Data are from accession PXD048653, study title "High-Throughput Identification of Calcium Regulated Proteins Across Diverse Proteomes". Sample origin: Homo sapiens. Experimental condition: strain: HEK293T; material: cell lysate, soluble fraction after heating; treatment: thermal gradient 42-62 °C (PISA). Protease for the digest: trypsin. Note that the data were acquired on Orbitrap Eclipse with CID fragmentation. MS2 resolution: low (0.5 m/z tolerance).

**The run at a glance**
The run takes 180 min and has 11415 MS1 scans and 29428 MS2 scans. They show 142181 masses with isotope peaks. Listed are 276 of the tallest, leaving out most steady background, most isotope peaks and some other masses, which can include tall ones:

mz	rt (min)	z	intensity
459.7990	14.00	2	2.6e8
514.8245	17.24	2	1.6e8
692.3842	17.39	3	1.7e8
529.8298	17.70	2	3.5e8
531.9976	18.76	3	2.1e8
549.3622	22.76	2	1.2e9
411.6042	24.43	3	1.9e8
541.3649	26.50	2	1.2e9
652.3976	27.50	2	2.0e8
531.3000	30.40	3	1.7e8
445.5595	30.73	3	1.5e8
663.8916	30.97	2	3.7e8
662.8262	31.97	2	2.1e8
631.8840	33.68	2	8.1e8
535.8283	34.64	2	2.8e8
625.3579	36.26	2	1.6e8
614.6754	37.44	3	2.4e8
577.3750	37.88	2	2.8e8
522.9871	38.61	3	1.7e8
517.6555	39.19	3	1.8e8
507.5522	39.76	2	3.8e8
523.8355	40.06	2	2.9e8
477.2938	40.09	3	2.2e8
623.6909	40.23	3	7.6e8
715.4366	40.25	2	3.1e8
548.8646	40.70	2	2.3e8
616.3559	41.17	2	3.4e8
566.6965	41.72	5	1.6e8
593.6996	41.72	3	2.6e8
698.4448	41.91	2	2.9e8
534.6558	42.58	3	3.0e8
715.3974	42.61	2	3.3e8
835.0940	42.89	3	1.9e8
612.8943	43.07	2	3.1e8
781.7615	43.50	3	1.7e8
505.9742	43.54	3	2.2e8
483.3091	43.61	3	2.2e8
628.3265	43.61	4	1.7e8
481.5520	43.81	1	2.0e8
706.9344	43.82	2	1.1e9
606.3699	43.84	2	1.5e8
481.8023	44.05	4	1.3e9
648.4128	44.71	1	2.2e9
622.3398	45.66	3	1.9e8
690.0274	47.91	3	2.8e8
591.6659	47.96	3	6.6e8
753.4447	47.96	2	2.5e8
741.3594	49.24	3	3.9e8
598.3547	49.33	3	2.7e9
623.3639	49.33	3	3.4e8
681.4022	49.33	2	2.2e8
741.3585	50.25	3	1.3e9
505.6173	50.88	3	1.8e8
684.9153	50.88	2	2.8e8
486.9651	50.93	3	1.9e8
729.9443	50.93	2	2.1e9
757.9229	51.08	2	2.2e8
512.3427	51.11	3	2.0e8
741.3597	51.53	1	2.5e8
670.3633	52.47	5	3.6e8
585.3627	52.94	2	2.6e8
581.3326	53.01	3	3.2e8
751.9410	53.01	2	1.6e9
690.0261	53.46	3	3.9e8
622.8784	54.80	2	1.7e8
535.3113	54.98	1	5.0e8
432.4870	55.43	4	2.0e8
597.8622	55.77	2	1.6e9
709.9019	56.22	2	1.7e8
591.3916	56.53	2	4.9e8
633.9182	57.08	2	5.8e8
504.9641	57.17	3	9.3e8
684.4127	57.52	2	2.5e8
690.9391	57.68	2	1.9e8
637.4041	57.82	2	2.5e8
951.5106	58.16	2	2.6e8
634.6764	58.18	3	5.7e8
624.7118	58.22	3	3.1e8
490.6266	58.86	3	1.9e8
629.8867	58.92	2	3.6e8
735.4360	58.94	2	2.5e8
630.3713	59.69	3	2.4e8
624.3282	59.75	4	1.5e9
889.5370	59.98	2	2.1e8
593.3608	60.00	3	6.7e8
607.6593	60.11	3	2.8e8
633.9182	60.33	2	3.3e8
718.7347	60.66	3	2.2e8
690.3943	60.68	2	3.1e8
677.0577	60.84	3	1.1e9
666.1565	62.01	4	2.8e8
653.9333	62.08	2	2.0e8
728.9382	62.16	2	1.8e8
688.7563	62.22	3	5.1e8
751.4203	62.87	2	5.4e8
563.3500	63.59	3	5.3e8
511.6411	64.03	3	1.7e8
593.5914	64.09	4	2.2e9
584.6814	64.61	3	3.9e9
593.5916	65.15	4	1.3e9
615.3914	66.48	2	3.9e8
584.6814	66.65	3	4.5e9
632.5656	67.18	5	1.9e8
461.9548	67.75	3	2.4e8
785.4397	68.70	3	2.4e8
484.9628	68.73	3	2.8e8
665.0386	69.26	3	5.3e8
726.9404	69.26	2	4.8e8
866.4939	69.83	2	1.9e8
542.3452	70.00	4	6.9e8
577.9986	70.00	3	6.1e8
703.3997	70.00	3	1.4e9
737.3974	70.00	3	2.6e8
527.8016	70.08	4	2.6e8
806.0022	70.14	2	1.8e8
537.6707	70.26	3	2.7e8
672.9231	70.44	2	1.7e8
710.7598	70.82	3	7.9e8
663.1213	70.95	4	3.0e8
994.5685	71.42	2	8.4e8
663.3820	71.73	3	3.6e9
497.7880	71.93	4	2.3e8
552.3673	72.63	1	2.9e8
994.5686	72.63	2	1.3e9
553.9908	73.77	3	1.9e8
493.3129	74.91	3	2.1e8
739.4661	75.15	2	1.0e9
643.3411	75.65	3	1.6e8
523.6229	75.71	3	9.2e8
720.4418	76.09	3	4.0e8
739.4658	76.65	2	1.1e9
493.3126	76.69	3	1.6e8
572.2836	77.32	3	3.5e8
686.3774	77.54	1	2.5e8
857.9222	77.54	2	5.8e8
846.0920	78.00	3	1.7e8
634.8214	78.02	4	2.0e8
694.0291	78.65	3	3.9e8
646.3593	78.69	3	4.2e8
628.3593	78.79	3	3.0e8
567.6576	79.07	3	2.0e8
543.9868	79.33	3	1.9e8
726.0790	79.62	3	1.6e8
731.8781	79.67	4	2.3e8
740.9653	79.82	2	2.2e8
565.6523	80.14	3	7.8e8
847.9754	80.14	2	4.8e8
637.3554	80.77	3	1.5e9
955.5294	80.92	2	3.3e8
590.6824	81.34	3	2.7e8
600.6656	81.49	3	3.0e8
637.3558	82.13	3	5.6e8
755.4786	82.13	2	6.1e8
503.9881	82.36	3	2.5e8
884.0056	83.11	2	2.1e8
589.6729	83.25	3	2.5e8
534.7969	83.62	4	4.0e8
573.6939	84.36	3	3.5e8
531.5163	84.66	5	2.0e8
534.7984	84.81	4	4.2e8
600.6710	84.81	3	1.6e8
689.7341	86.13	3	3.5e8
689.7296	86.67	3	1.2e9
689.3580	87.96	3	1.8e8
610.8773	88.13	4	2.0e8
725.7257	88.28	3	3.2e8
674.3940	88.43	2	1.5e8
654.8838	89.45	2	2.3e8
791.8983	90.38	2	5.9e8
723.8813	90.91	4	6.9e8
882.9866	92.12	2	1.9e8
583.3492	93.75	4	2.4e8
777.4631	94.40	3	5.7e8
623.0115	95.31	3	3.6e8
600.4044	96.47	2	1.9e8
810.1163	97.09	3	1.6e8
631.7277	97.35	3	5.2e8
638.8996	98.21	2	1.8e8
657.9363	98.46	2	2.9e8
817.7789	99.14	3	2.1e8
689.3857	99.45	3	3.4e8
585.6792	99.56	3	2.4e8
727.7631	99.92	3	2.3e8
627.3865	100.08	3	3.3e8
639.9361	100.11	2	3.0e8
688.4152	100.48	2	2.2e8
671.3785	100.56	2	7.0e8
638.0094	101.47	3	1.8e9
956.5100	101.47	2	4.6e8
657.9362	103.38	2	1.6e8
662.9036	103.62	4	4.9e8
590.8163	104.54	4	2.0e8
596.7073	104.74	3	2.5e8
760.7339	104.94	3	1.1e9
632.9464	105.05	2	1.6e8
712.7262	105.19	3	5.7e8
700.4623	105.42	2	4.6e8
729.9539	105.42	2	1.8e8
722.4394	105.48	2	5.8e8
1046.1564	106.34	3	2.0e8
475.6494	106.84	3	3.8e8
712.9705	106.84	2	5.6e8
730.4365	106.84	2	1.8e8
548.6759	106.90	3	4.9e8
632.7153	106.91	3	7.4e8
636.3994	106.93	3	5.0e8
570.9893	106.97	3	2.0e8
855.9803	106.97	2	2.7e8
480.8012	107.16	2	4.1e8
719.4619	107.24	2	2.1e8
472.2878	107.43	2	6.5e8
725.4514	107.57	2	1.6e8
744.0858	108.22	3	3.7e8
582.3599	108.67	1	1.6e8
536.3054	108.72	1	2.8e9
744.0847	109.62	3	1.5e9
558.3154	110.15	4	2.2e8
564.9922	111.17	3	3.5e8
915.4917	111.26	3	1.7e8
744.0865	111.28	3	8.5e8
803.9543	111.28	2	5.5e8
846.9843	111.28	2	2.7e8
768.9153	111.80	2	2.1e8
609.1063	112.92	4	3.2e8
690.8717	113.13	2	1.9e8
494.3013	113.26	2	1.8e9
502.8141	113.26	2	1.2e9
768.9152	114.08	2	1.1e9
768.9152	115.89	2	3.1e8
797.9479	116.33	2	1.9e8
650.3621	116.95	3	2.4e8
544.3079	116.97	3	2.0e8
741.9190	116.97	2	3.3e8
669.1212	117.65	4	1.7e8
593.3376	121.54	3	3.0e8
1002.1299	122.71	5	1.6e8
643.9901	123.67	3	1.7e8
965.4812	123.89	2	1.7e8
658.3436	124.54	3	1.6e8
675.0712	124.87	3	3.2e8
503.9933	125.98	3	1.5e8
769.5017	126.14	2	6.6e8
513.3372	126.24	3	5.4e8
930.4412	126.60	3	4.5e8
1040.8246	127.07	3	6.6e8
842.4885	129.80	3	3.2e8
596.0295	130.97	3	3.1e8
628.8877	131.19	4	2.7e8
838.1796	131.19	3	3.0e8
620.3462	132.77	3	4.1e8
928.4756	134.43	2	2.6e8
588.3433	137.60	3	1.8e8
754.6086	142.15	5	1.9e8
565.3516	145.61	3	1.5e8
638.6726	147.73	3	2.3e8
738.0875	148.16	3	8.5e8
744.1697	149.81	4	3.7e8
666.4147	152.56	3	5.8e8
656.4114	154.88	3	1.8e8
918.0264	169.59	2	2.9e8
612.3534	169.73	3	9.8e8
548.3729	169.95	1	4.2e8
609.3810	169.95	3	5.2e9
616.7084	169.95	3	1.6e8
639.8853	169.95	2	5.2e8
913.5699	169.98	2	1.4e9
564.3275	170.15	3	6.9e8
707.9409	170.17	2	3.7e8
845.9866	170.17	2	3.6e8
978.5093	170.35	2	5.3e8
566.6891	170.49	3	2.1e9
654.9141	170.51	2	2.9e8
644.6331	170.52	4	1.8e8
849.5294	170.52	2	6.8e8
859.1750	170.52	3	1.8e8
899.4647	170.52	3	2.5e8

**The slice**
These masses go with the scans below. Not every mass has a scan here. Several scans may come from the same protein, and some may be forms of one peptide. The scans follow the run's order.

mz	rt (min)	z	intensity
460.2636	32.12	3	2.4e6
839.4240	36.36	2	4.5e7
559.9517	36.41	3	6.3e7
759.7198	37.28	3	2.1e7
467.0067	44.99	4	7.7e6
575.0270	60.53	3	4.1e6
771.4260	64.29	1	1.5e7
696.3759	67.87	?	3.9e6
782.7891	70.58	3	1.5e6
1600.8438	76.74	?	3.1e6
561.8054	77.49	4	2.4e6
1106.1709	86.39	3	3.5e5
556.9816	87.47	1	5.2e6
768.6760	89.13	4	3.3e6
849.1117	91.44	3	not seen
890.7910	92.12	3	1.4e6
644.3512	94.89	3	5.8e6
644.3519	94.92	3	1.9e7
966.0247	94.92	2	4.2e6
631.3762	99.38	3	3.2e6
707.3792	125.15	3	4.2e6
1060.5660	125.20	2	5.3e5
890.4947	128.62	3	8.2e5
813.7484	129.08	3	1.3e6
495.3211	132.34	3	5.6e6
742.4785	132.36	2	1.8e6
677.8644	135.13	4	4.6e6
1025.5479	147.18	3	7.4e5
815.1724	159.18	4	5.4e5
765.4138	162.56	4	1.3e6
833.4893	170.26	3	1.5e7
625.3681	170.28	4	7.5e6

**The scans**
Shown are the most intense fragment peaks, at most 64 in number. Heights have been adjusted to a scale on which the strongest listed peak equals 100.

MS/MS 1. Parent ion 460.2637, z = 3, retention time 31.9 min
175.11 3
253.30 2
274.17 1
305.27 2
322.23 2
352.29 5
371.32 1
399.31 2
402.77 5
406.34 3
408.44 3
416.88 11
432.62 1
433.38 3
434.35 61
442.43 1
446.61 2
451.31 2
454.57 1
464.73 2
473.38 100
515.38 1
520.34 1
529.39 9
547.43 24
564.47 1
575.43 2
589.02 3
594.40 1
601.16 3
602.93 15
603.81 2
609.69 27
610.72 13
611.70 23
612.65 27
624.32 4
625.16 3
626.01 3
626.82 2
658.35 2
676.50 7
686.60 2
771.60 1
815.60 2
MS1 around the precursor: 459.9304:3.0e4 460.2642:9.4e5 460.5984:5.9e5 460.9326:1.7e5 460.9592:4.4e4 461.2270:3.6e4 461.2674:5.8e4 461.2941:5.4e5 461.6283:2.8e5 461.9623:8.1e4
Fragment annotation: 175.11 = y1+ +R; 676.50 = y5+; 473.38 = y7++ +LR; 434.35 = b1+ +(+304.21)-E; 352.29 = b3++ +LR; 602.93 = b7++; 433.38 = y3-NH3+; 658.35 = y5-H2O+; 406.34 = a1+; 416.88 = y6++ or b4++; 529.39 = b6++ or b2-H2O+; 547.43 = b2+ or y4+
Best match: (+304.21)-ELREPQFR
Chance of being right: 98%
Also possible: none
From: DNA repair protein RAD50 (RAD50, Q92878)

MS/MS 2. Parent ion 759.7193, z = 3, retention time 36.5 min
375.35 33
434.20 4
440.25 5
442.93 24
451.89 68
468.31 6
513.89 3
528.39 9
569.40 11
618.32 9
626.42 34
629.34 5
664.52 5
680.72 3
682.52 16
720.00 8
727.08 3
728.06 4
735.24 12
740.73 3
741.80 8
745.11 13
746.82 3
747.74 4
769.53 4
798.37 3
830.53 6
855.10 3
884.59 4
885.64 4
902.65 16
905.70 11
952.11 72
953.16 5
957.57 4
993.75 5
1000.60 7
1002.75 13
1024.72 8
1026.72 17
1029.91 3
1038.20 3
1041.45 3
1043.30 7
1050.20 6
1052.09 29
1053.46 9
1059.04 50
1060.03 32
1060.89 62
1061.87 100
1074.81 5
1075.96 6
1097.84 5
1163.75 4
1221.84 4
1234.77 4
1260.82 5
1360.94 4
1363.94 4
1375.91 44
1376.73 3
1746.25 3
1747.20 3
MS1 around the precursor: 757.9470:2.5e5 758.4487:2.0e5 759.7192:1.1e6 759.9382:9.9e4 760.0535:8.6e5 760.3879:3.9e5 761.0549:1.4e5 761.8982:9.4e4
Fragment annotation: 375.35 = y3+ +TVR; 618.32 = y5+ +QD; 902.65 = y7+ +QR; 451.89 = y7++; 626.42 = y10++ +AYD; 798.37 = y13++ +SQE; 855.10 = y14++ +I; 905.70 = y15++ +T; 468.31 = b1+ +(+304.21)-Y; 569.40 = b2+ +T; 682.52 = b3+ +I; 769.53 = b4+ +S; 1026.72 = b6+ +QE; 1097.84 = b7+ +A; 1260.82 = b8+ +Y; 1375.91 = b9+ +D; 830.53 = b11++ +QR; 952.11 = b13++ +QD; 1002.75 = b14++ +T; 1052.09 = b15++ +V; 884.59 = y7-H2O+; 1000.60 = y8-NH3+; 1234.77 = y10-NH3+; 664.52 = b3-H2O+; 993.75 = b14-H2O++; 1043.30 = b15-H2O++; 1376.73 = b9+ M+1
Best match: (+304.21)-YTISQEAYDQRQDTVR
Chance of being right: 99%
Also possible: none
From: Tubulin-folding cofactor B (TBCB, Q99426)

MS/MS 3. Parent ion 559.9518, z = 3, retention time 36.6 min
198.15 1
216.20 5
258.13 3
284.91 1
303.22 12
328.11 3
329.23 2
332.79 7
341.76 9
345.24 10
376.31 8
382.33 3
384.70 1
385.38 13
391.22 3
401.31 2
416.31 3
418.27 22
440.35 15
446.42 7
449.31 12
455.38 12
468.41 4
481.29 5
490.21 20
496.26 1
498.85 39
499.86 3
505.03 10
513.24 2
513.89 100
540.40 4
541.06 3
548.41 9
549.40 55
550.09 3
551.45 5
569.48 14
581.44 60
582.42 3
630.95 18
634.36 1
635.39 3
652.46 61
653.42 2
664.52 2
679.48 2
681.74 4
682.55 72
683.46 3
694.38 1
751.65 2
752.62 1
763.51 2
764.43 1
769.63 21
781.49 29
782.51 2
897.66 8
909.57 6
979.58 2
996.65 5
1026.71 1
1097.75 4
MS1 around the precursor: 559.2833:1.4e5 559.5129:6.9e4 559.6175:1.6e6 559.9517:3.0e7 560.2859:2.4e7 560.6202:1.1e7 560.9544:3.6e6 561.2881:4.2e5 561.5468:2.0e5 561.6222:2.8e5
Compared with scan 2, this peptide measures about 599.30 Da lighter. The peaks in common include that scan's b1+, b2+, b3+, b4+, b6+ and b7+. Moved by the same mass, divided by the ion's charge: that scan's y7+ to 303.22 (y2+ here), y13++ to 498.85 (y8++ here).
Fragment annotation: 303.22 = y2+ +QR; 418.27 = y3+ +D; 581.44 = y4+ +Y; 652.46 = y5+ +A; 781.49 = y6+ +E; 391.22 = y6++; 909.57 = y7+ +Q; 455.38 = y7++; 996.65 = y8+ +S; 498.85 = y8++; 468.41 = b1+ +(+304.21)-Y; 569.48 = b2+ +T; 682.55 = b3+ +I; 341.76 = b3++; 769.63 = b4+ +S; 385.38 = b4++; 897.66 = b5+ +Q; 449.31 = b5++; 1026.71 = b6+ +E; 513.89 = b6++; 1097.75 = b7+ +A; 549.40 = b7++; 630.95 = b8++ +Y; 635.39 = y5-NH3+; 763.51 = y6-H2O+; 382.33 = y6-H2O++; 446.42 = y7-H2O++; 979.58 = y8-NH3+; 551.45 = b2-H2O+; 664.52 = b3-H2O+; 505.03 = b6-H2O++; 540.40 = b7-H2O++; 440.35 = a1+ or b5-H2O++; 582.42 = y4+ M+1; 653.42 = y5+ M+1; 683.46 = b3+ M+1; 782.51 = y6+ M+1
Best match: (+304.21)-YTISQEAYDQR
Chance of being right: 99%
Also possible: none
From: Tubulin-folding cofactor B (TBCB, Q99426)

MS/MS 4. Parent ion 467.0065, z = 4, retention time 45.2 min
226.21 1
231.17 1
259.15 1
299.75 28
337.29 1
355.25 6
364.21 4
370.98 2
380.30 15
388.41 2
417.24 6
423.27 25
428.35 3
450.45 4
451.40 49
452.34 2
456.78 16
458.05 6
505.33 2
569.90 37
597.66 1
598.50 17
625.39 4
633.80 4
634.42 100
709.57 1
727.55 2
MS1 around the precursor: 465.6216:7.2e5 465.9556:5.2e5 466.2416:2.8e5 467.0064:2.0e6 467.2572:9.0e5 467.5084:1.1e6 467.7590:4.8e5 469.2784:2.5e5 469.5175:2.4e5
Fragment annotation: 451.40 = y1+ +K(+304.21); 598.50 = y2+ +F; 299.75 = y2++; 727.55 = y3+ +E; 428.35 = b6++; 456.78 = b7++ +G; 569.90 = b9++ +PE; 634.42 = b10++ +E; 625.39 = b10-H2O++; 452.34 = y1+ M+1
Best match: (+304.21)-DHGGALGPEEFK(+304.21)
Chance of being right: 99%
Also possible: none
From: Alpha-actinin-4 (ACTN4, O43707)

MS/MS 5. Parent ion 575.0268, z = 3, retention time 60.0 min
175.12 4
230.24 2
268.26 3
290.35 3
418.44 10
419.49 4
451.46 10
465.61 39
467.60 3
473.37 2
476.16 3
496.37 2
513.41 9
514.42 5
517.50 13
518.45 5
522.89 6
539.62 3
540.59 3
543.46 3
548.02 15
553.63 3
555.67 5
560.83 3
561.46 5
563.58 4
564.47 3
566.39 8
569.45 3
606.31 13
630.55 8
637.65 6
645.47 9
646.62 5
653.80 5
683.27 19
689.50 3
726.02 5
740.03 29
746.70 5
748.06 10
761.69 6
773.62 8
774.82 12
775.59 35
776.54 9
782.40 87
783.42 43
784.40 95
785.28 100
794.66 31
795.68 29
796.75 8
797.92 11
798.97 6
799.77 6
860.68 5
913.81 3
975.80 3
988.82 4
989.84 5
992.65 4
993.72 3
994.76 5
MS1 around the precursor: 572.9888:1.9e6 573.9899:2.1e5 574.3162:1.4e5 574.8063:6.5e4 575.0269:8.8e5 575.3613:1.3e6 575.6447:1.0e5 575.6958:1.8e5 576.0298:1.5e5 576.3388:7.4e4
Fragment annotation: 513.41 = y5+; 794.66 = y8+ +PAL; 476.16 = y9++ +R; 418.44 = b1+ +(+304.21)-L; 517.50 = b2+ +V; 773.62 = b4+ +QQ; 465.61 = b5++ +R; 606.31 = b8++ +PAL; 683.27 = b10++ +PG; 496.37 = y5-NH3+; 645.47 = b3+ or b9-H2O++; 419.49 = b1+ M+1; 518.45 = b2+ M+1
Best match: (+304.21)-LVQQRPALPGLAR
Chance of being right: 99%
Also possible: none
From: HEAT repeat-containing protein 3 (HEATR3, Q7Z4Q2)

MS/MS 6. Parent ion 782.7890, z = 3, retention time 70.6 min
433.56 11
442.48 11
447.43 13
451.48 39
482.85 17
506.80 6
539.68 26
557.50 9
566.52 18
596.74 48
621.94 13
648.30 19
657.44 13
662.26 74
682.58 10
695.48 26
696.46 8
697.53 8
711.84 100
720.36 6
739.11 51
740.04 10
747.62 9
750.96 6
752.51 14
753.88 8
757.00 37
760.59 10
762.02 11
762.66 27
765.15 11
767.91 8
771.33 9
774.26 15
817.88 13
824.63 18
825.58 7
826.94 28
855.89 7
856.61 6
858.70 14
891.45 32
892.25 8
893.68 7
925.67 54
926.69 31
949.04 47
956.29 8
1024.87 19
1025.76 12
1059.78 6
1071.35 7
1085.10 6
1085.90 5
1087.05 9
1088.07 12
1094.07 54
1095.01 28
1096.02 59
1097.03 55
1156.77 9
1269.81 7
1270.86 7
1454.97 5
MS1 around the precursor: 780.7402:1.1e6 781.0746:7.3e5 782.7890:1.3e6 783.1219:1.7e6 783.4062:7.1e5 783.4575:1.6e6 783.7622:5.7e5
Fragment annotation: 451.48 = y1+ +K(+304.21); 566.52 = y2+ +D; 695.48 = y3+ +E; 824.63 = y4+ +E; 925.67 = y5+ +T; 1269.81 = y8+ +NMV; 893.68 = b3+ +(+304.21)-K(+304.21)GV; 447.43 = b3++; 539.68 = b5++ +AI; 596.74 = b6++ +N; 662.26 = b7++ +M; 711.84 = b8++ +V; 762.02 = b9++ +T; 826.94 = b10++ +E; 891.45 = b11++ +E; 433.56 = y1-H2O+; 1059.78 = b5-H2O+; 817.88 = b10-H2O++; 696.46 = y3+ M+1; 825.58 = y4+ M+1; 926.69 = y5+ M+1
Best match: (+304.21)-K(+304.21)GVAINMVTEEDK(+304.21)
Chance of being right: 99%
Also possible: none
From: Eukaryotic initiation factor 4A-I (EIF4A1, P60842)

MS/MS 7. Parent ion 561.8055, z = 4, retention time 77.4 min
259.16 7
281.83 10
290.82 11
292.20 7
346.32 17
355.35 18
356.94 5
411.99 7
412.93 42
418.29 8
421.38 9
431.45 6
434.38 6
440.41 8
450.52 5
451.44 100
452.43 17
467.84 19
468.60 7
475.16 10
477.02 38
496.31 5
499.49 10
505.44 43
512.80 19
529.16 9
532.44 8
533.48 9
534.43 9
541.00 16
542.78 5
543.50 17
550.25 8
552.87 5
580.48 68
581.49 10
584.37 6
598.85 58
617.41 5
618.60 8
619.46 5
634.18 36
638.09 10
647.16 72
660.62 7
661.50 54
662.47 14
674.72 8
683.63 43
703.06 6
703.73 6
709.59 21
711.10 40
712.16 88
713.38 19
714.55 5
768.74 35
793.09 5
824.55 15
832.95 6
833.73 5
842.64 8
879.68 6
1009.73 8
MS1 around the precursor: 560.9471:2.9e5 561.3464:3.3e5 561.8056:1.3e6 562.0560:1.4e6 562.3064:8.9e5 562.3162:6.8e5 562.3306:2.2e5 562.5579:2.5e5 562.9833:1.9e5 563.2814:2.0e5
Fragment annotation: 451.44 = y1+ +K(+304.21); 580.48 = y2+ +E; 290.82 = y2++; 709.59 = y3+ +E; 355.35 = y3++; 411.99 = y4++ +L; 879.68 = y5+ +G; 440.41 = y5++; 618.60 = y9++; 647.16 = y10++ +G; 711.10 = y11++ +Q; 418.29 = b1+ +(+304.21)-I; 533.48 = b2+ +D; 661.50 = b3+ +Q; 824.55 = b4+ +Y; 412.93 = b4++; 477.02 = b5++ +Q; 1009.73 = b6+ +G; 541.00 = b7++ +A; 634.18 = b9++ +DA; 683.63 = b10++ +V; 712.16 = b11++ +G; 768.74 = b12++ +L; 832.95 = b13++ +E; 434.38 = y1-NH3+; 638.09 = y10-H2O++; 505.44 = a2+; 452.43 = y1+ M+1; 581.49 = y2+ M+1; 662.47 = b3+ M+1
Best match: (+304.21)-IDQYQGADAVGLEEK(+304.21)
Chance of being right: 99%
Also possible: none
From: Thioredoxin-like protein 1 (TXNL1, O43396)

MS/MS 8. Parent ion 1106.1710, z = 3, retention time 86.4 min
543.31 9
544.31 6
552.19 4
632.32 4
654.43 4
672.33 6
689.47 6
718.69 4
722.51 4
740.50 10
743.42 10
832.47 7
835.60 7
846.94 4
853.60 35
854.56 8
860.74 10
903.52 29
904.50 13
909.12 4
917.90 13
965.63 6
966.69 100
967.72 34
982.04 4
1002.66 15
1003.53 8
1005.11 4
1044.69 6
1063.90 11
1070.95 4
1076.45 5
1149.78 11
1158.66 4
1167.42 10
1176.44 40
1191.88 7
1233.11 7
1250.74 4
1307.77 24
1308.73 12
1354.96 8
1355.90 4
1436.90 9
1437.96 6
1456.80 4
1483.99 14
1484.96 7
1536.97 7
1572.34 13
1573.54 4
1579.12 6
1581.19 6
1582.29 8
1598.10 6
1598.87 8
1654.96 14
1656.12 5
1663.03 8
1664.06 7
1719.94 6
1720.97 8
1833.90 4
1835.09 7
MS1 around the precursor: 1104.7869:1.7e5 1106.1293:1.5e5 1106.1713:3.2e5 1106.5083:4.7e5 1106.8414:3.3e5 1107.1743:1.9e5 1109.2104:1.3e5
Fragment annotation: 543.31 = y4+; 672.33 = y5+ +E; 743.42 = y6+ +A; 903.52 = y7+ +C(+57.02); 1002.66 = y8+ +V; 1149.78 = y9+ +F; 1250.74 = y10+ +T; 1307.77 = y11+ +G; 1436.90 = y12+ +E; 1663.03 = y14+ +PE; 1719.94 = y15+ +G; 860.74 = y15++; 1833.90 = y16+ +N; 982.04 = y17++ +E; 1176.44 = y21++; 740.50 = b4+; 853.60 = b5+ +L; 966.69 = b6+ +L; 1191.88 = b9+ +PGA; 1354.96 = b10+ +Y; 1483.99 = b11+ +E; 1598.10 = b12+ +N; 1654.96 = b13+ +G; 1167.42 = y21-H2O++; 722.51 = b4-H2O+; 835.60 = b5-H2O+; 1063.90 = b7+ or y18++; 854.56 = b5+ M+1; 904.50 = y7+ M+1; 967.72 = b6+ M+1; 1003.53 = y8+ M+1; 1308.73 = y11+ M+1; 1355.90 = b10+ M+1; 1437.96 = y12+ M+1; 1484.96 = b11+ M+1; 1656.12 = b13+ M+1; 1664.06 = y14+ M+1; 1720.97 = y15+ M+1
Best match: (+304.21)-C(+57.02)SSTLLPGAYENGPEEGTFVC(+57.02)AEHC(+57.02)AR
Chance of being right: 99%
Also possible: none
From: MICAL-like protein 1 (MICALL1, Q8N3F8)

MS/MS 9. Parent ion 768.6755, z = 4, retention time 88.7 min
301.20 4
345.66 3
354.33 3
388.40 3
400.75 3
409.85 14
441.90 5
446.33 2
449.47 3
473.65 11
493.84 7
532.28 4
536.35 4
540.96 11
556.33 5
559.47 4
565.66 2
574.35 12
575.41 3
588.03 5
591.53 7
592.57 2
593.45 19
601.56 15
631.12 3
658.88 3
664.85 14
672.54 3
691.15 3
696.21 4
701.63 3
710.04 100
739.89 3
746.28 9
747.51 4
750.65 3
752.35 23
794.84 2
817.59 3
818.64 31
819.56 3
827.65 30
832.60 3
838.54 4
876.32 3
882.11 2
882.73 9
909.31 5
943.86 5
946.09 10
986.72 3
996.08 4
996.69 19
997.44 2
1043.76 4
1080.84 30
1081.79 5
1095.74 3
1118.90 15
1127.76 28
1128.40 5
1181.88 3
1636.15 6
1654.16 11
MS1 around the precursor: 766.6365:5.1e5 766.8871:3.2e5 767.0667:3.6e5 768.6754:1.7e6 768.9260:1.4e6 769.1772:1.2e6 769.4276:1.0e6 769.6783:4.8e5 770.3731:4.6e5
Fragment annotation: 446.33 = y4+; 559.47 = y5+ +L; 882.73 = y8+ +PLL; 441.90 = y8++; 1080.84 = y10+ +PT; 540.96 = y10++; 1181.88 = y11+ +T; 591.53 = y11++; 1654.16 = y16+; 827.65 = y16++; 1043.76 = y17++ +K(+304.21); 1127.76 = y19++ +PA; 752.35 = y19+++; 449.47 = b2+ +(+304.21)-GS; 536.35 = b3+ +S; 593.45 = b4+ +G; 818.64 = b6+ +PQ; 409.85 = b6++; 986.72 = b8+ +PA; 710.04 = b9++ +K(+304.21); 882.11 = b12++ +PC(+57.02)S; 946.09 = b14++ +GA; 996.69 = b15++ +T; 1095.74 = b17++ +PT; 1118.90 = y19-H2O++; 746.28 = y19-H2O+++; 819.56 = b6+ M+1; 1081.79 = y10+ M+1
Best match: (+304.21)-GSSGPQPAK(+304.21)PC(+57.02)SGATPTPLLLVGDR
Chance of being right: 99%
Also possible: none
From: MICAL-like protein 1 (MICALL1, Q8N3F8)

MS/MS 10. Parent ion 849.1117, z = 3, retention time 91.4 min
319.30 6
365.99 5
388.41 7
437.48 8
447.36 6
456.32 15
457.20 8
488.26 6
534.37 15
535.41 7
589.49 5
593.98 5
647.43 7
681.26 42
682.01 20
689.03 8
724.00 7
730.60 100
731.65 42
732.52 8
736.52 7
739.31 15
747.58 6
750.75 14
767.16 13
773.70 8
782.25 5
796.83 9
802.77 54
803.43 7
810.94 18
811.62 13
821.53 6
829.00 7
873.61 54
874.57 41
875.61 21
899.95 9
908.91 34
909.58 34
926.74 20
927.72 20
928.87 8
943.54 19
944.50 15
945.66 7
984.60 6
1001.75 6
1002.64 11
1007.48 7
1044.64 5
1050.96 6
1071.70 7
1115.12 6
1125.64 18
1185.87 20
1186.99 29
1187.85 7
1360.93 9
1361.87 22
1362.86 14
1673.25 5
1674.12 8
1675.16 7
Fragment annotation: 319.30 = y3+ +GSR; 447.36 = y5+ +GA; 534.37 = y6+ +S; 647.43 = y7+ +L; 873.61 = y9+ +PE; 437.48 = y9++; 1001.75 = y10+ +Q; 1360.93 = y13+ +PDF; 681.26 = y13++; 782.25 = y15++ +SD; 908.91 = y18++ +PVG; 730.60 = b4+; 365.99 = b4++; 926.74 = b6+ +PV; 1185.87 = b9+ +GSD; 984.60 = y10-NH3+; 535.41 = y6+ M+1; 731.65 = b4+ M+1
Best match: (+42.01)-VGVK(+304.21)PVGSDPDFQPELSGAGSR
Chance of being right: 99%
Also possible: none
From: Thioredoxin-like protein 1 (TXNL1, O43396)

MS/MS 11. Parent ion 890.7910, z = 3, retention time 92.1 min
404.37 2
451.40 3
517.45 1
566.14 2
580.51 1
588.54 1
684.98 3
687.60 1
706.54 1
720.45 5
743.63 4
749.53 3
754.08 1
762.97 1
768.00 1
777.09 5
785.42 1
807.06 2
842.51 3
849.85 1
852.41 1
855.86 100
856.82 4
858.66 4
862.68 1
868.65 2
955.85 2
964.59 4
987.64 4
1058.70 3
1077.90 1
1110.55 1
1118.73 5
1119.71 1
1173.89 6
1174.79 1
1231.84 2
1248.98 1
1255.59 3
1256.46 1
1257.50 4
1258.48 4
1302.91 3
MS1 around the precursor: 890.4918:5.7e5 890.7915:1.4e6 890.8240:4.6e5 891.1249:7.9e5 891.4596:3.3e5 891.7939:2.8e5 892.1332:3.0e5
Fragment annotation: 743.63 = y3+ +YEK(+304.21); 858.66 = y4+ +D; 987.64 = y5+ +E; 1118.73 = y6+ +M; 1231.84 = y7+ +L; 684.98 = y8++ +H; 749.53 = y9++ +E; 807.06 = y10++ +N(+0.98); 404.37 = b1+ +(+304.21)-V; 1058.70 = b7+; 1173.89 = b8+ +N(+0.98); 1302.91 = b9+ +E; 720.45 = b10++ +H; 777.09 = b11++ +L; 842.51 = b12++ +M; 964.59 = b14++ +ED; 1119.71 = y6+ M+1; 1174.79 = b8+ M+1
Best match: (+304.21)-VLAVNQEN(+0.98)EHLMEDYEK(+304.21)
Chance of being right: 95%
Also possible: none
From: Alpha-actinin-4 (ACTN4, O43707)

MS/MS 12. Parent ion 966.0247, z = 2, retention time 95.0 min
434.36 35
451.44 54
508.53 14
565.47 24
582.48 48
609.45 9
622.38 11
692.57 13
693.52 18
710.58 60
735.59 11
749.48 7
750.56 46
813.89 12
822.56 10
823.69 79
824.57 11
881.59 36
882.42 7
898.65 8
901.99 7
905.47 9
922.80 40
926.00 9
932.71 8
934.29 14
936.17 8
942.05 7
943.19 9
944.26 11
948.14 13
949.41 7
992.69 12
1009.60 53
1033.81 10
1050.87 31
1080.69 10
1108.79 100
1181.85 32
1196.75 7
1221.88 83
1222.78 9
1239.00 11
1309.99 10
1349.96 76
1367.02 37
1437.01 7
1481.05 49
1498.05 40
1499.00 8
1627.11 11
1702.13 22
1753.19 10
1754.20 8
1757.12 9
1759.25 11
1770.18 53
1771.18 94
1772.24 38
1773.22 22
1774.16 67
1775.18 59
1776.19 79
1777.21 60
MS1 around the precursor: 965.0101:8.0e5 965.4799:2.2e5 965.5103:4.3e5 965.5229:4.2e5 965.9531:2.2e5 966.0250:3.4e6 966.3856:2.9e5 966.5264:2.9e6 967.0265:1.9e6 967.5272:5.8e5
Fragment annotation: 451.44 = y1+ +K(+304.21); 582.48 = y2+ +M; 710.58 = y3+ +Q; 823.69 = y4+ +L; 922.80 = y5+ +V; 1050.87 = y6+ +Q; 1181.85 = y7+ +M; 1309.99 = y8+ +Q; 1367.02 = y9+ +G; 1498.05 = y10+ +M; 749.48 = y10++; 434.36 = b1+ +(+304.21)-E; 565.47 = b2+ +M; 622.38 = b3+ +G; 750.56 = b4+ +Q; 881.59 = b5+ +M; 1009.60 = b6+ +Q; 1108.79 = b7+ +V; 1221.88 = b8+ +L; 1349.96 = b9+ +Q; 1481.05 = b10+ +M; 692.57 = y3-H2O+; 693.52 = y3-NH3+; 1033.81 = y6-NH3+; 992.69 = b6-NH3+; 1080.69 = a7+; 824.57 = y4+ M+1; 882.42 = b5+ M+1; 1222.78 = b8+ M+1; 1499.00 = y10+ M+1
Best match: (+304.21)-EMGQMQVLQMK(+304.21)
Chance of being right: 99%
Also possible: none
From: DNA repair protein RAD50 (RAD50, Q92878)

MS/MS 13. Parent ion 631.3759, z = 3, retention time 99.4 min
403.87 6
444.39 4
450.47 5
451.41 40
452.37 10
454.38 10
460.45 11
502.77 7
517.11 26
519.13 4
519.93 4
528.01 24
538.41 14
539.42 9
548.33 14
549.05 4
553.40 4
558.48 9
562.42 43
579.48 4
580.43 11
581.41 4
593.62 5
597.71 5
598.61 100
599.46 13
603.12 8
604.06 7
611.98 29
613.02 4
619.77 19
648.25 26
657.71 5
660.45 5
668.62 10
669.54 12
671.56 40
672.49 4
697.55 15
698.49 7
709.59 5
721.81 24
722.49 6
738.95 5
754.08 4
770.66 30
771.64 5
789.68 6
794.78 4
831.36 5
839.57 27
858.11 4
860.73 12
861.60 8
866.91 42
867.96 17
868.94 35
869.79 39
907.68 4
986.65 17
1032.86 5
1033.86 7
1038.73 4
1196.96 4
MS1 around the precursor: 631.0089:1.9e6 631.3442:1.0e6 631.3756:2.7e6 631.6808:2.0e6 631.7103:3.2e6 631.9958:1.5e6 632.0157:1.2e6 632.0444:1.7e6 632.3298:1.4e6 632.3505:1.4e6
Fragment annotation: 451.41 = y1+ +K(+304.21); 697.55 = y3+ +VF; 860.73 = y4+ +Y; 403.87 = b4++; 460.45 = b5++ +L; 1032.86 = b6+ +I; 517.11 = b6++; 648.25 = b8++ +YV; 721.81 = b9++ +F; 580.43 = y2-H2O+; 660.45 = b3-NH3+; 562.42 = a2+; 598.61 = y2+ or b7++; 452.37 = y1+ M+1; 581.41 = y2-H2O+ M+1; 698.49 = y3+ M+1; 861.60 = y4+ M+1
Best match: (+304.21)-RESELIYVFK(+304.21)
Chance of being right: 98%
Also possible: none
From: MICAL-like protein 1 (MICALL1, Q8N3F8)

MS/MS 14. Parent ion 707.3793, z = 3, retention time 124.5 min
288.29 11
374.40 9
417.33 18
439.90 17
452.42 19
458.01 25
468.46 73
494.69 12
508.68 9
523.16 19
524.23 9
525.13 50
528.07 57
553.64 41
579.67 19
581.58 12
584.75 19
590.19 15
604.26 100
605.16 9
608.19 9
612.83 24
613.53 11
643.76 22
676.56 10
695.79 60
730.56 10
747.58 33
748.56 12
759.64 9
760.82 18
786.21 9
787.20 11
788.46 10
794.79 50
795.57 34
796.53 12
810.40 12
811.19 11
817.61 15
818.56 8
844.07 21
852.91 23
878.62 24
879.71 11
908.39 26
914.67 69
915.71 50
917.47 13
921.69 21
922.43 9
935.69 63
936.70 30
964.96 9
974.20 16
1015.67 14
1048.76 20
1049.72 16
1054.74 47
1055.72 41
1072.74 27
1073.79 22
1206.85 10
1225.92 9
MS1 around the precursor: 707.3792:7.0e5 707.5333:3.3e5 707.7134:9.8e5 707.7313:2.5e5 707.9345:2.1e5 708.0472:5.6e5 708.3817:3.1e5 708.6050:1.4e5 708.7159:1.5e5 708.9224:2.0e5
Fragment annotation: 288.29 = y2+ +IR; 417.33 = y3+ +E; 730.56 = y6+ +EAI; 817.61 = y7+ +S; 914.67 = y8+ +P; 458.01 = y8++; 1015.67 = y9+ +T; 508.68 = y9++; 1072.74 = y10+ +G; 676.56 = b3+ +(+304.21)-ELE; 747.58 = b4+ +A; 878.62 = b5+ +M; 935.69 = b6+ +G; 468.46 = b6++; 1048.76 = b7+ +L; 525.13 = b7++; 553.64 = b8++ +G; 1206.85 = b9+ +T; 604.26 = b9++; 695.79 = b11++ +PS; 760.82 = b12++ +E; 852.91 = b14++ +AI; 748.56 = b4+ M+1; 818.56 = y7+ M+1; 879.71 = b5+ M+1; 915.71 = y8+ M+1; 936.70 = b6+ M+1; 1049.72 = b7+ M+1; 1073.79 = y10+ M+1
Best match: (+304.21)-ELEAMGLGTPSEAIEIR
Chance of being right: 99%
Also possible: none
From: Isoform 2 of Transforming acidic coiled-coil-containing protein 2 (TACC2, O95359-2)

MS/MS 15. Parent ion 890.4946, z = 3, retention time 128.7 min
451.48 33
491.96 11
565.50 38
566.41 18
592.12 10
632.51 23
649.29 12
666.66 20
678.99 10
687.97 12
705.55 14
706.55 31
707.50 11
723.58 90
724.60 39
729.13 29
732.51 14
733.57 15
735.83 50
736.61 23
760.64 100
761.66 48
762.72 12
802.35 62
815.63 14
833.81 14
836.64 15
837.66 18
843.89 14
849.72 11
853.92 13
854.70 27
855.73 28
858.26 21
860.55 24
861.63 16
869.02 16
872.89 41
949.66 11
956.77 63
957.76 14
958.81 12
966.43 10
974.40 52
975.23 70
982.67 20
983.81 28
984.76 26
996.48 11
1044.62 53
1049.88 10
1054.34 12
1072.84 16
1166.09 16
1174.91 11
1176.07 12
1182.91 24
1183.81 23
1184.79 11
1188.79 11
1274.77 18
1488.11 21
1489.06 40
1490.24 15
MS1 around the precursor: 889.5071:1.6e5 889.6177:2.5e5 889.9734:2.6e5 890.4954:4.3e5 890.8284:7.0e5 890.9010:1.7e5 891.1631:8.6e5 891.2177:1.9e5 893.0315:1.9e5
Fragment annotation: 451.48 = y1+ +K(+304.21); 565.50 = y2+ +N; 666.66 = y3+ +T; 723.58 = y4+ +G; 854.70 = y5+ +M; 982.67 = y6+ +Q; 491.96 = y6++; 1182.91 = y8+ +SL; 592.12 = y8++; 632.51 = b3+ +(+304.21)-LTL; 1072.84 = b7+; 687.97 = b10++ +NST; 1488.11 = b11+ +I; 974.40 = b15++; 705.55 = y4-H2O+; 706.55 = y4-NH3+; 836.64 = y5-H2O+; 678.99 = b10-H2O++; 735.83 = b11-H2O++; 733.57 = y11-H2O++ or a4+; 566.41 = y2+ M+1; 707.50 = y4-NH3+ M+1; 724.60 = y4+ M+1
Best match: (+304.21)-LTLQ(+0.98)PVDNSTISLQMGTNK(+304.21)
Chance of being right: 50%
Also possible: (+304.21)-LTLQPVDN(+0.98)STISLQMGTNK(+304.21) - 40%
Localization is not certain.
From: Calponin-3 (CNN3, Q15417)

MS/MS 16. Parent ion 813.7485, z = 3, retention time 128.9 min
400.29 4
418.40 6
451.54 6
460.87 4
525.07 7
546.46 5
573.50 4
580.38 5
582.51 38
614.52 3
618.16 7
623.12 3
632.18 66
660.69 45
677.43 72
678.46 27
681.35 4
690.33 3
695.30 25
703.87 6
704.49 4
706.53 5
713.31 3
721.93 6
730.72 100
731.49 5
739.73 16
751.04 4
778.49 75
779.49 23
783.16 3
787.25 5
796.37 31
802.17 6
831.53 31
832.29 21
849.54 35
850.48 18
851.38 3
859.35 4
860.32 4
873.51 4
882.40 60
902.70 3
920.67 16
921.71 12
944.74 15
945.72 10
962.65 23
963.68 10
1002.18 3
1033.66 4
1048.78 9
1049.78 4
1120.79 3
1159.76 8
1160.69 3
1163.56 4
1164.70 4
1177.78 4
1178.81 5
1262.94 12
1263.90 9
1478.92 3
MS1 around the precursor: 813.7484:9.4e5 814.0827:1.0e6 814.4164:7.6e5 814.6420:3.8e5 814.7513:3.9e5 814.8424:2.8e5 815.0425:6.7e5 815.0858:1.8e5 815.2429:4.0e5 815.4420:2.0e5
Fragment annotation: 580.38 = y5+; 677.43 = y6+ +P; 778.49 = y7+ +T; 849.54 = y8+ +A; 962.65 = y9+ +L; 1033.66 = y10+ +A; 1120.79 = y11+ +S; 1177.78 = y12+ +G; 418.40 = b1+ +(+304.21)-I; 546.46 = b2+ +Q; 706.53 = b3+ +C(+57.02); 920.67 = b5+ +TL; 1048.78 = b6+ +Q; 582.51 = b7++ +D; 1262.94 = b8+ +V; 632.18 = b8++; 660.69 = b9++ +G; 739.73 = b11++ +SA; 796.37 = b12++ +L; 831.53 = b13++ +A; 882.40 = b14++ +T; 902.70 = b5-H2O+; 730.72 = b11-H2O++; 678.46 = y6+ M+1; 779.49 = y7+ M+1; 850.48 = y8+ M+1; 921.71 = b5+ M+1; 963.68 = y9+ M+1; 1049.78 = b6+ M+1; 1263.90 = b8+ M+1
Best match: (+304.21)-IQC(+57.02)TLQDVGSALATPC(+57.02)SSAR
Chance of being right: 99%
Also possible: none
From: Corrinoid adenosyltransferase MMAB (MMAB, Q96EY8)

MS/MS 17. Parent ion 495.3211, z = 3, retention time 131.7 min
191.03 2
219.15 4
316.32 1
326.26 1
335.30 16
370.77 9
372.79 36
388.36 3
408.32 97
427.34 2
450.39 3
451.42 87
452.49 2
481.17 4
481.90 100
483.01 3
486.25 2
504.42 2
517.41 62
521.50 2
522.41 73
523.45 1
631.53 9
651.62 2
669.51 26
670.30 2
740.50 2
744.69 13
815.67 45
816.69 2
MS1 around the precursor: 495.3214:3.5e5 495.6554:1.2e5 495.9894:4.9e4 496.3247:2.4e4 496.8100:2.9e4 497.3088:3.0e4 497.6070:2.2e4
Fragment annotation: 451.42 = y1+ +K(+304.21); 522.41 = y2+ +A; 669.51 = y3+ +F; 335.30 = y3++; 740.50 = y4+ +A; 370.77 = y4++; 427.34 = y5++ +L; 631.53 = b4+; 744.69 = b5+ +L; 372.79 = b5++; 815.67 = b6+ +A; 408.32 = b6++; 481.90 = b7++ +F; 517.41 = b8++ +A; 504.42 = y2-H2O+; 452.49 = y1+ M+1; 523.45 = y2+ M+1; 816.69 = b6+ M+1
Best match: (+304.21)-VGGLLAFAK(+304.21)
Chance of being right: 99%
Also possible: none
From: DNA polymerase delta catalytic subunit (POLD1, P28340)

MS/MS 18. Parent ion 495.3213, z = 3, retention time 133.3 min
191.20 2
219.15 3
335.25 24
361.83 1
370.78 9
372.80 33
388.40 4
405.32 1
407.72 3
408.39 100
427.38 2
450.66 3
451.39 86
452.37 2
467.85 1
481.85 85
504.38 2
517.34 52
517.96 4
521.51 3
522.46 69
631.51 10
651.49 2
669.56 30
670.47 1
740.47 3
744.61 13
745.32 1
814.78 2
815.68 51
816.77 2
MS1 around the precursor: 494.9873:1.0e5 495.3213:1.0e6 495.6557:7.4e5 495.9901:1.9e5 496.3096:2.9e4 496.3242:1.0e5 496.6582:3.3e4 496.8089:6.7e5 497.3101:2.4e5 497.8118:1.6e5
The same precursor as scan 17, but 2 min later. Recurring here: scan 17's b8++, y1+, y2+, y3+, y3++, y4+, y4++ and y5++.
Fragment annotation: 451.39 = y1+ +K(+304.21); 522.46 = y2+ +A; 669.56 = y3+ +F; 335.25 = y3++; 740.47 = y4+ +A; 370.78 = y4++; 427.38 = y5++ +L; 631.51 = b4+; 744.61 = b5+ +L; 372.80 = b5++; 815.68 = b6+ +A; 408.39 = b6++; 481.85 = b7++ +F; 517.34 = b8++ +A; 452.37 = y1+ M+1; 670.47 = y3+ M+1; 816.77 = b6+ M+1
Best match: (+304.21)-VGGLLAFAK(+304.21)
Chance of being right: 99%
Also possible: none
From: DNA polymerase delta catalytic subunit (POLD1, P28340)

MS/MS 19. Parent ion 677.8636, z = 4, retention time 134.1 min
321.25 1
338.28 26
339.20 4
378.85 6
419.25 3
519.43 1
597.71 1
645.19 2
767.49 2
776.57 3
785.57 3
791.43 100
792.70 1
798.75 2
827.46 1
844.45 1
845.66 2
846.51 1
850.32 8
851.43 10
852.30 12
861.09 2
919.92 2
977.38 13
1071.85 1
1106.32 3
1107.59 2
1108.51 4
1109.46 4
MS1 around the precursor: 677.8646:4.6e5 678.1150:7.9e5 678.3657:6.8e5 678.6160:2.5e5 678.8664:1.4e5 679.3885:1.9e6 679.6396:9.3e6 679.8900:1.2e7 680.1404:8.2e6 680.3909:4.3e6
Fragment annotation: 338.28 = y2+ +YR; 378.85 = y5++ +FRD; 519.43 = b2+ +(+304.21)-TI; 776.57 = b4+ +QE; 798.75 = b8++; 919.92 = b10++ +LE; 977.38 = b11++ +D; 791.43 = b14+++ +FRD; 845.66 = b15+++ +Y
Best match: (+304.21)-TIQEMQQK(+304.21)LEDFRDYR
Chance of being right: 90%
Also possible: none
From: Alpha-actinin-4 (ACTN4, O43707)

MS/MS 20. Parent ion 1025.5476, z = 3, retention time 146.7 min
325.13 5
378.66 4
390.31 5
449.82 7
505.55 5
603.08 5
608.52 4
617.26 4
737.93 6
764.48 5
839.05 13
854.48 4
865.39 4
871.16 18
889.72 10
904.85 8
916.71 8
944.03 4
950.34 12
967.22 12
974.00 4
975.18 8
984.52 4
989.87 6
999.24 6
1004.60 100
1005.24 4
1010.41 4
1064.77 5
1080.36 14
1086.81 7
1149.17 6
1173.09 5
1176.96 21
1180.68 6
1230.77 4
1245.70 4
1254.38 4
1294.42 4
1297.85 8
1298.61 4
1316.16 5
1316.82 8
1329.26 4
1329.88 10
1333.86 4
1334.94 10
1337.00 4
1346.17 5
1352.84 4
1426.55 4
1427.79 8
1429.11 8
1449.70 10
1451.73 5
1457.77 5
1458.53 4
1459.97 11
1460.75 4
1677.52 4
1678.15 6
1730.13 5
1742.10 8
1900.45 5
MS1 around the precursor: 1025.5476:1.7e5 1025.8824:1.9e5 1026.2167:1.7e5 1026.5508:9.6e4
Fragment annotation: 871.16 = y12++; 950.34 = y14++ +GT; 1080.36 = y16++ +FI; 1329.26 = y20++; 505.55 = b2+ +(+304.21)-IS; 916.71 = b5+ +YFT; 1176.96 = b7+ +FI; 1334.94 = b9+ +GT; 1730.13 = b13+; 1316.82 = b9-H2O+
Best match: (+304.21)-ISYFTFIGTPVQATNM(+15.99)NDFK(+304.21)R
Chance of being right: 90%
Also possible: none
From: Thioredoxin-like protein 1 (TXNL1, O43396)

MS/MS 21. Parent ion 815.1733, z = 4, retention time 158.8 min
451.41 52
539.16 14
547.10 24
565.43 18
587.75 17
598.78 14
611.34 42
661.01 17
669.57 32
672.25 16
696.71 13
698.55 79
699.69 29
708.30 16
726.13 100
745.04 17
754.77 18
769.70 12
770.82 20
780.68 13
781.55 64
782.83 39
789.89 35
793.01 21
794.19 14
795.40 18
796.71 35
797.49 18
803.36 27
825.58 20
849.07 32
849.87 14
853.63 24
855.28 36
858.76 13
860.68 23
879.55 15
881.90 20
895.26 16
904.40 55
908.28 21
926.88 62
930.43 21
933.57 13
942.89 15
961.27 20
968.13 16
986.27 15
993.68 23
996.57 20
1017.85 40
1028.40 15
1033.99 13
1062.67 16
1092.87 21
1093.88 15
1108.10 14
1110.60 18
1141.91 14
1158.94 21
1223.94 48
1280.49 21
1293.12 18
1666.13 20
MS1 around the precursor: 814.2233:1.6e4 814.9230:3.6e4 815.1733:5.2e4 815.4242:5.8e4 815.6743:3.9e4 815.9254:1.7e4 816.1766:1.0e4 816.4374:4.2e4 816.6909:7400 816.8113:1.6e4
Fragment annotation: 451.41 = y1+ +K(+304.21); 611.34 = y2+ +C(+57.02); 698.55 = y3+ +S; 796.71 = y10++; 904.40 = y12++ +SQ; 1017.85 = y14++ +NL; 781.55 = b4+; 993.68 = b6+ +PD; 547.10 = b7++ +V; 669.57 = b9++ +MN; 726.13 = b10++ +L; 769.70 = b11++ +S; 926.88 = b13++ +QW; 1223.94 = b18++; 1280.49 = b19++ +I; 895.26 = y12-H2O++; 860.68 = y11++ or b5-H2O+; 699.69 = y3+ M+1
Best match: (+304.21)-IYEAPDVMNLSQWSLQHEISC(+57.02)K(+304.21) at M+1
Chance of being right: 98%
Also possible: none
From: Nucleoporin SEH1 (SEH1L, Q96EE3)

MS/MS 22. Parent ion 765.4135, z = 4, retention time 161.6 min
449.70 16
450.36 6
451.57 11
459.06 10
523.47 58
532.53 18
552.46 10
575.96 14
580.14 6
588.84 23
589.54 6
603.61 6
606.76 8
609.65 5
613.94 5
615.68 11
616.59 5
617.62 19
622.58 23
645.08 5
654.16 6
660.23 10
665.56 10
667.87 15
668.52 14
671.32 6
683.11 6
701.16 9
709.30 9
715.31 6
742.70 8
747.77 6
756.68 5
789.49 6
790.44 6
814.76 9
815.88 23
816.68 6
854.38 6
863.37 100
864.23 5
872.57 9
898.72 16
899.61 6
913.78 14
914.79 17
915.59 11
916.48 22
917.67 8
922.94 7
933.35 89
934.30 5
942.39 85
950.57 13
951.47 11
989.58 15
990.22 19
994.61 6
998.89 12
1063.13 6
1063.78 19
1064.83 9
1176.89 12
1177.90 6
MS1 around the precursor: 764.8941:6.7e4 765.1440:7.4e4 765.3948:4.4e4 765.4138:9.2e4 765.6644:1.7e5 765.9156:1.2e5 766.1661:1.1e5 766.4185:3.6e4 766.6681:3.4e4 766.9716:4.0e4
Against scan 20, this peptide measures about 16.00 Da lighter. Recurring here: that scan's b7+. Shifted by that mass, divided by the ion's charge: scan 20's y12++ to 863.37, y14++ to 942.39.
Fragment annotation: 665.56 = y8++; 701.16 = y9++ +A; 814.76 = y11++ +VQ; 863.37 = y12++ +P; 575.96 = y12+++; 913.78 = y13++ +T; 942.39 = y14++ +G; 998.89 = y15++ +I; 668.52 = b3+ +(+304.21)-ISY; 1063.78 = b6+ +FTF; 1176.89 = b7+ +I; 933.35 = y14-H2O++; 898.72 = b5-H2O+; 916.48 = b14++ or b5+; 899.61 = b5-H2O+ M+1; 1064.83 = b6+ M+1; 1177.90 = b7+ M+1
Best match: (+304.21)-ISYFTFIGTPVQATNMNDFK(+304.21)R
Chance of being right: 99%
Also possible: none
From: Thioredoxin-like protein 1 (TXNL1, O43396)

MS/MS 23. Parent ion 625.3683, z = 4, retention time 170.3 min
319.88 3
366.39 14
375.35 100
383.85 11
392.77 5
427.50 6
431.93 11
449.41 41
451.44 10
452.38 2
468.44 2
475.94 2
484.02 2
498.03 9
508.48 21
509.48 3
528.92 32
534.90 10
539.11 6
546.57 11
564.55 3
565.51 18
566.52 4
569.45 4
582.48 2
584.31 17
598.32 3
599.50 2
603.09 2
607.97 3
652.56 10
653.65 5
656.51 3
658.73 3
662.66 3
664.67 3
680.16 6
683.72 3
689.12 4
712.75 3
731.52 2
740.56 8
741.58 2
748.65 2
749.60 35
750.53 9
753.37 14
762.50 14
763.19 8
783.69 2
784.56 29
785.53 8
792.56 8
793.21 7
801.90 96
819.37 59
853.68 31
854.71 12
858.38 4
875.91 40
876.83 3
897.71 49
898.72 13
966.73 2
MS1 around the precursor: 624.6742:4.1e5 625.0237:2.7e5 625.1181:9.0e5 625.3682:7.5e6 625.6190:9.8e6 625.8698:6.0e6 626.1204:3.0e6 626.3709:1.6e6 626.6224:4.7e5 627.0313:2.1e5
Fragment annotation: 451.44 = y1+ +K(+304.21); 508.48 = y2+ +G; 565.51 = y3+ +G; 652.56 = y4+ +S; 749.60 = y5+ +P; 375.35 = y5++; 431.93 = y6++ +L; 753.37 = y12++; 801.90 = y13++ +P; 858.38 = y14++ +L; 468.44 = b1+ +(+304.21)-Y; 569.45 = b2+ +T; 656.51 = b3+ +S; 784.56 = b4+ +Q; 897.71 = b5+ +L; 449.41 = b5++; 498.03 = b6++ +P; 546.57 = b7++ +P; 689.12 = b10++ +LTA; 762.50 = b11++ +F; 819.37 = b12++ +I; 875.91 = b13++ +L; 731.52 = y5-H2O+; 966.73 = a6+; 452.38 = y1+ M+1; 509.48 = y2+ M+1; 566.52 = y3+ M+1; 750.53 = y5+ M+1; 785.53 = b4+ M+1; 898.72 = b5+ M+1
Best match: (+304.21)-YTSQLPPLTAFILPSGGK(+304.21)
Chance of being right: 99%
Also possible: none
From: Corrinoid adenosyltransferase MMAB (MMAB, Q96EY8)

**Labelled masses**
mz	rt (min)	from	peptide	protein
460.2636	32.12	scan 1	(+304.21)-ELREPQFR	RAD50
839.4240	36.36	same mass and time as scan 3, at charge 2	(+304.21)-YTISQEAYDQR	TBCB
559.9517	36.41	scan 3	(+304.21)-YTISQEAYDQR	TBCB
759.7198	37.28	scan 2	(+304.21)-YTISQEAYDQRQDTVR	TBCB
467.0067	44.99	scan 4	(+304.21)-DHGGALGPEEFK(+304.21)	ACTN4
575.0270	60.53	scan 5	(+304.21)-LVQQRPALPGLAR	HEATR3
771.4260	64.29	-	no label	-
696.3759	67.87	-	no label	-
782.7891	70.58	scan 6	(+304.21)-K(+304.21)GVAINMVTEEDK(+304.21)	EIF4A1
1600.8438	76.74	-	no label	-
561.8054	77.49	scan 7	(+304.21)-IDQYQGADAVGLEEK(+304.21)	TXNL1
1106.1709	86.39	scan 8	(+304.21)-C(+57.02)SSTLLPGAYENGPEEGTFVC(+57.02)AEHC(+57.02)AR	MICALL1
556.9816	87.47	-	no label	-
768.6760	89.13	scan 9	(+304.21)-GSSGPQPAK(+304.21)PC(+57.02)SGATPTPLLLVGDR	MICALL1
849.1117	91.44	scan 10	(+42.01)-VGVK(+304.21)PVGSDPDFQPELSGAGSR	TXNL1
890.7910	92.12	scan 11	(+304.21)-VLAVNQEN(+0.98)EHLMEDYEK(+304.21)	ACTN4
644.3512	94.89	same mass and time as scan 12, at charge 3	(+304.21)-EMGQMQVLQMK(+304.21)	RAD50
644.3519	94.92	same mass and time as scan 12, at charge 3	(+304.21)-EMGQMQVLQMK(+304.21)	RAD50
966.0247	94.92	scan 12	(+304.21)-EMGQMQVLQMK(+304.21)	RAD50
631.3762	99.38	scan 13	(+304.21)-RESELIYVFK(+304.21)	MICALL1
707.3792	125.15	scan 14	(+304.21)-ELEAMGLGTPSEAIEIR	TACC2
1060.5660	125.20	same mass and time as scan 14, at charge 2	(+304.21)-ELEAMGLGTPSEAIEIR	TACC2
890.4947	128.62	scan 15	(+304.21)-LTLQ(+0.98)PVDNSTISLQMGTNK(+304.21) (site uncertain)	CNN3
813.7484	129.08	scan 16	(+304.21)-IQC(+57.02)TLQDVGSALATPC(+57.02)SSAR	MMAB
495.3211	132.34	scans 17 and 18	(+304.21)-VGGLLAFAK(+304.21)	POLD1
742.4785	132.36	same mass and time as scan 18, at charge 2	(+304.21)-VGGLLAFAK(+304.21)	POLD1
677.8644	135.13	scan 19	(+304.21)-TIQEMQQK(+304.21)LEDFRDYR	ACTN4
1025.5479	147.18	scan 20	(+304.21)-ISYFTFIGTPVQATNM(+15.99)NDFK(+304.21)R	TXNL1
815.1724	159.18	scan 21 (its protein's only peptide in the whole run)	(+304.21)-IYEAPDVMNLSQWSLQHEISC(+57.02)K(+304.21) at M+1	SEH1L (rests on one peptide)
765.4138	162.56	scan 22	(+304.21)-ISYFTFIGTPVQATNMNDFK(+304.21)R	TXNL1
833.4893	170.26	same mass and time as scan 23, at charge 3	(+304.21)-YTSQLPPLTAFILPSGGK(+304.21)	MMAB
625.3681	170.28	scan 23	(+304.21)-YTSQLPPLTAFILPSGGK(+304.21)	MMAB

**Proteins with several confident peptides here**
- Scans 1 and 12: 2 peptides of DNA repair protein RAD50 (RAD50, Q92878). These scans cover residues 1044-1054 and 1091-1098 of its 1312 residues.
- Scans 2 and 3: 2 peptides of Tubulin-folding cofactor B (TBCB, Q99426). These scans cover residues 107-122 of its 244 residues.
- Scans 4, 11 and 19: 3 peptides of Alpha-actinin-4 (ACTN4, O43707). These scans cover residues 284-300, 324-339 and 780-791 of its 911 residues.
- Scans 7, 10, 20 and 22: 3 peptides of Thioredoxin-like protein 1 (TXNL1, O43396). These scans cover residues 2-23, 88-102 and 260-280 of its 289 residues.
- Scans 8, 9 and 13: 3 peptides of MICAL-like protein 1 (MICALL1, Q8N3F8). These scans cover residues 194-220, 587-611 and 738-747 of its 863 residues.
- Scans 16 and 23: 2 peptides of Corrinoid adenosyltransferase MMAB (MMAB, Q96EY8). These scans cover residues 117-136 and 160-177 of its 250 residues.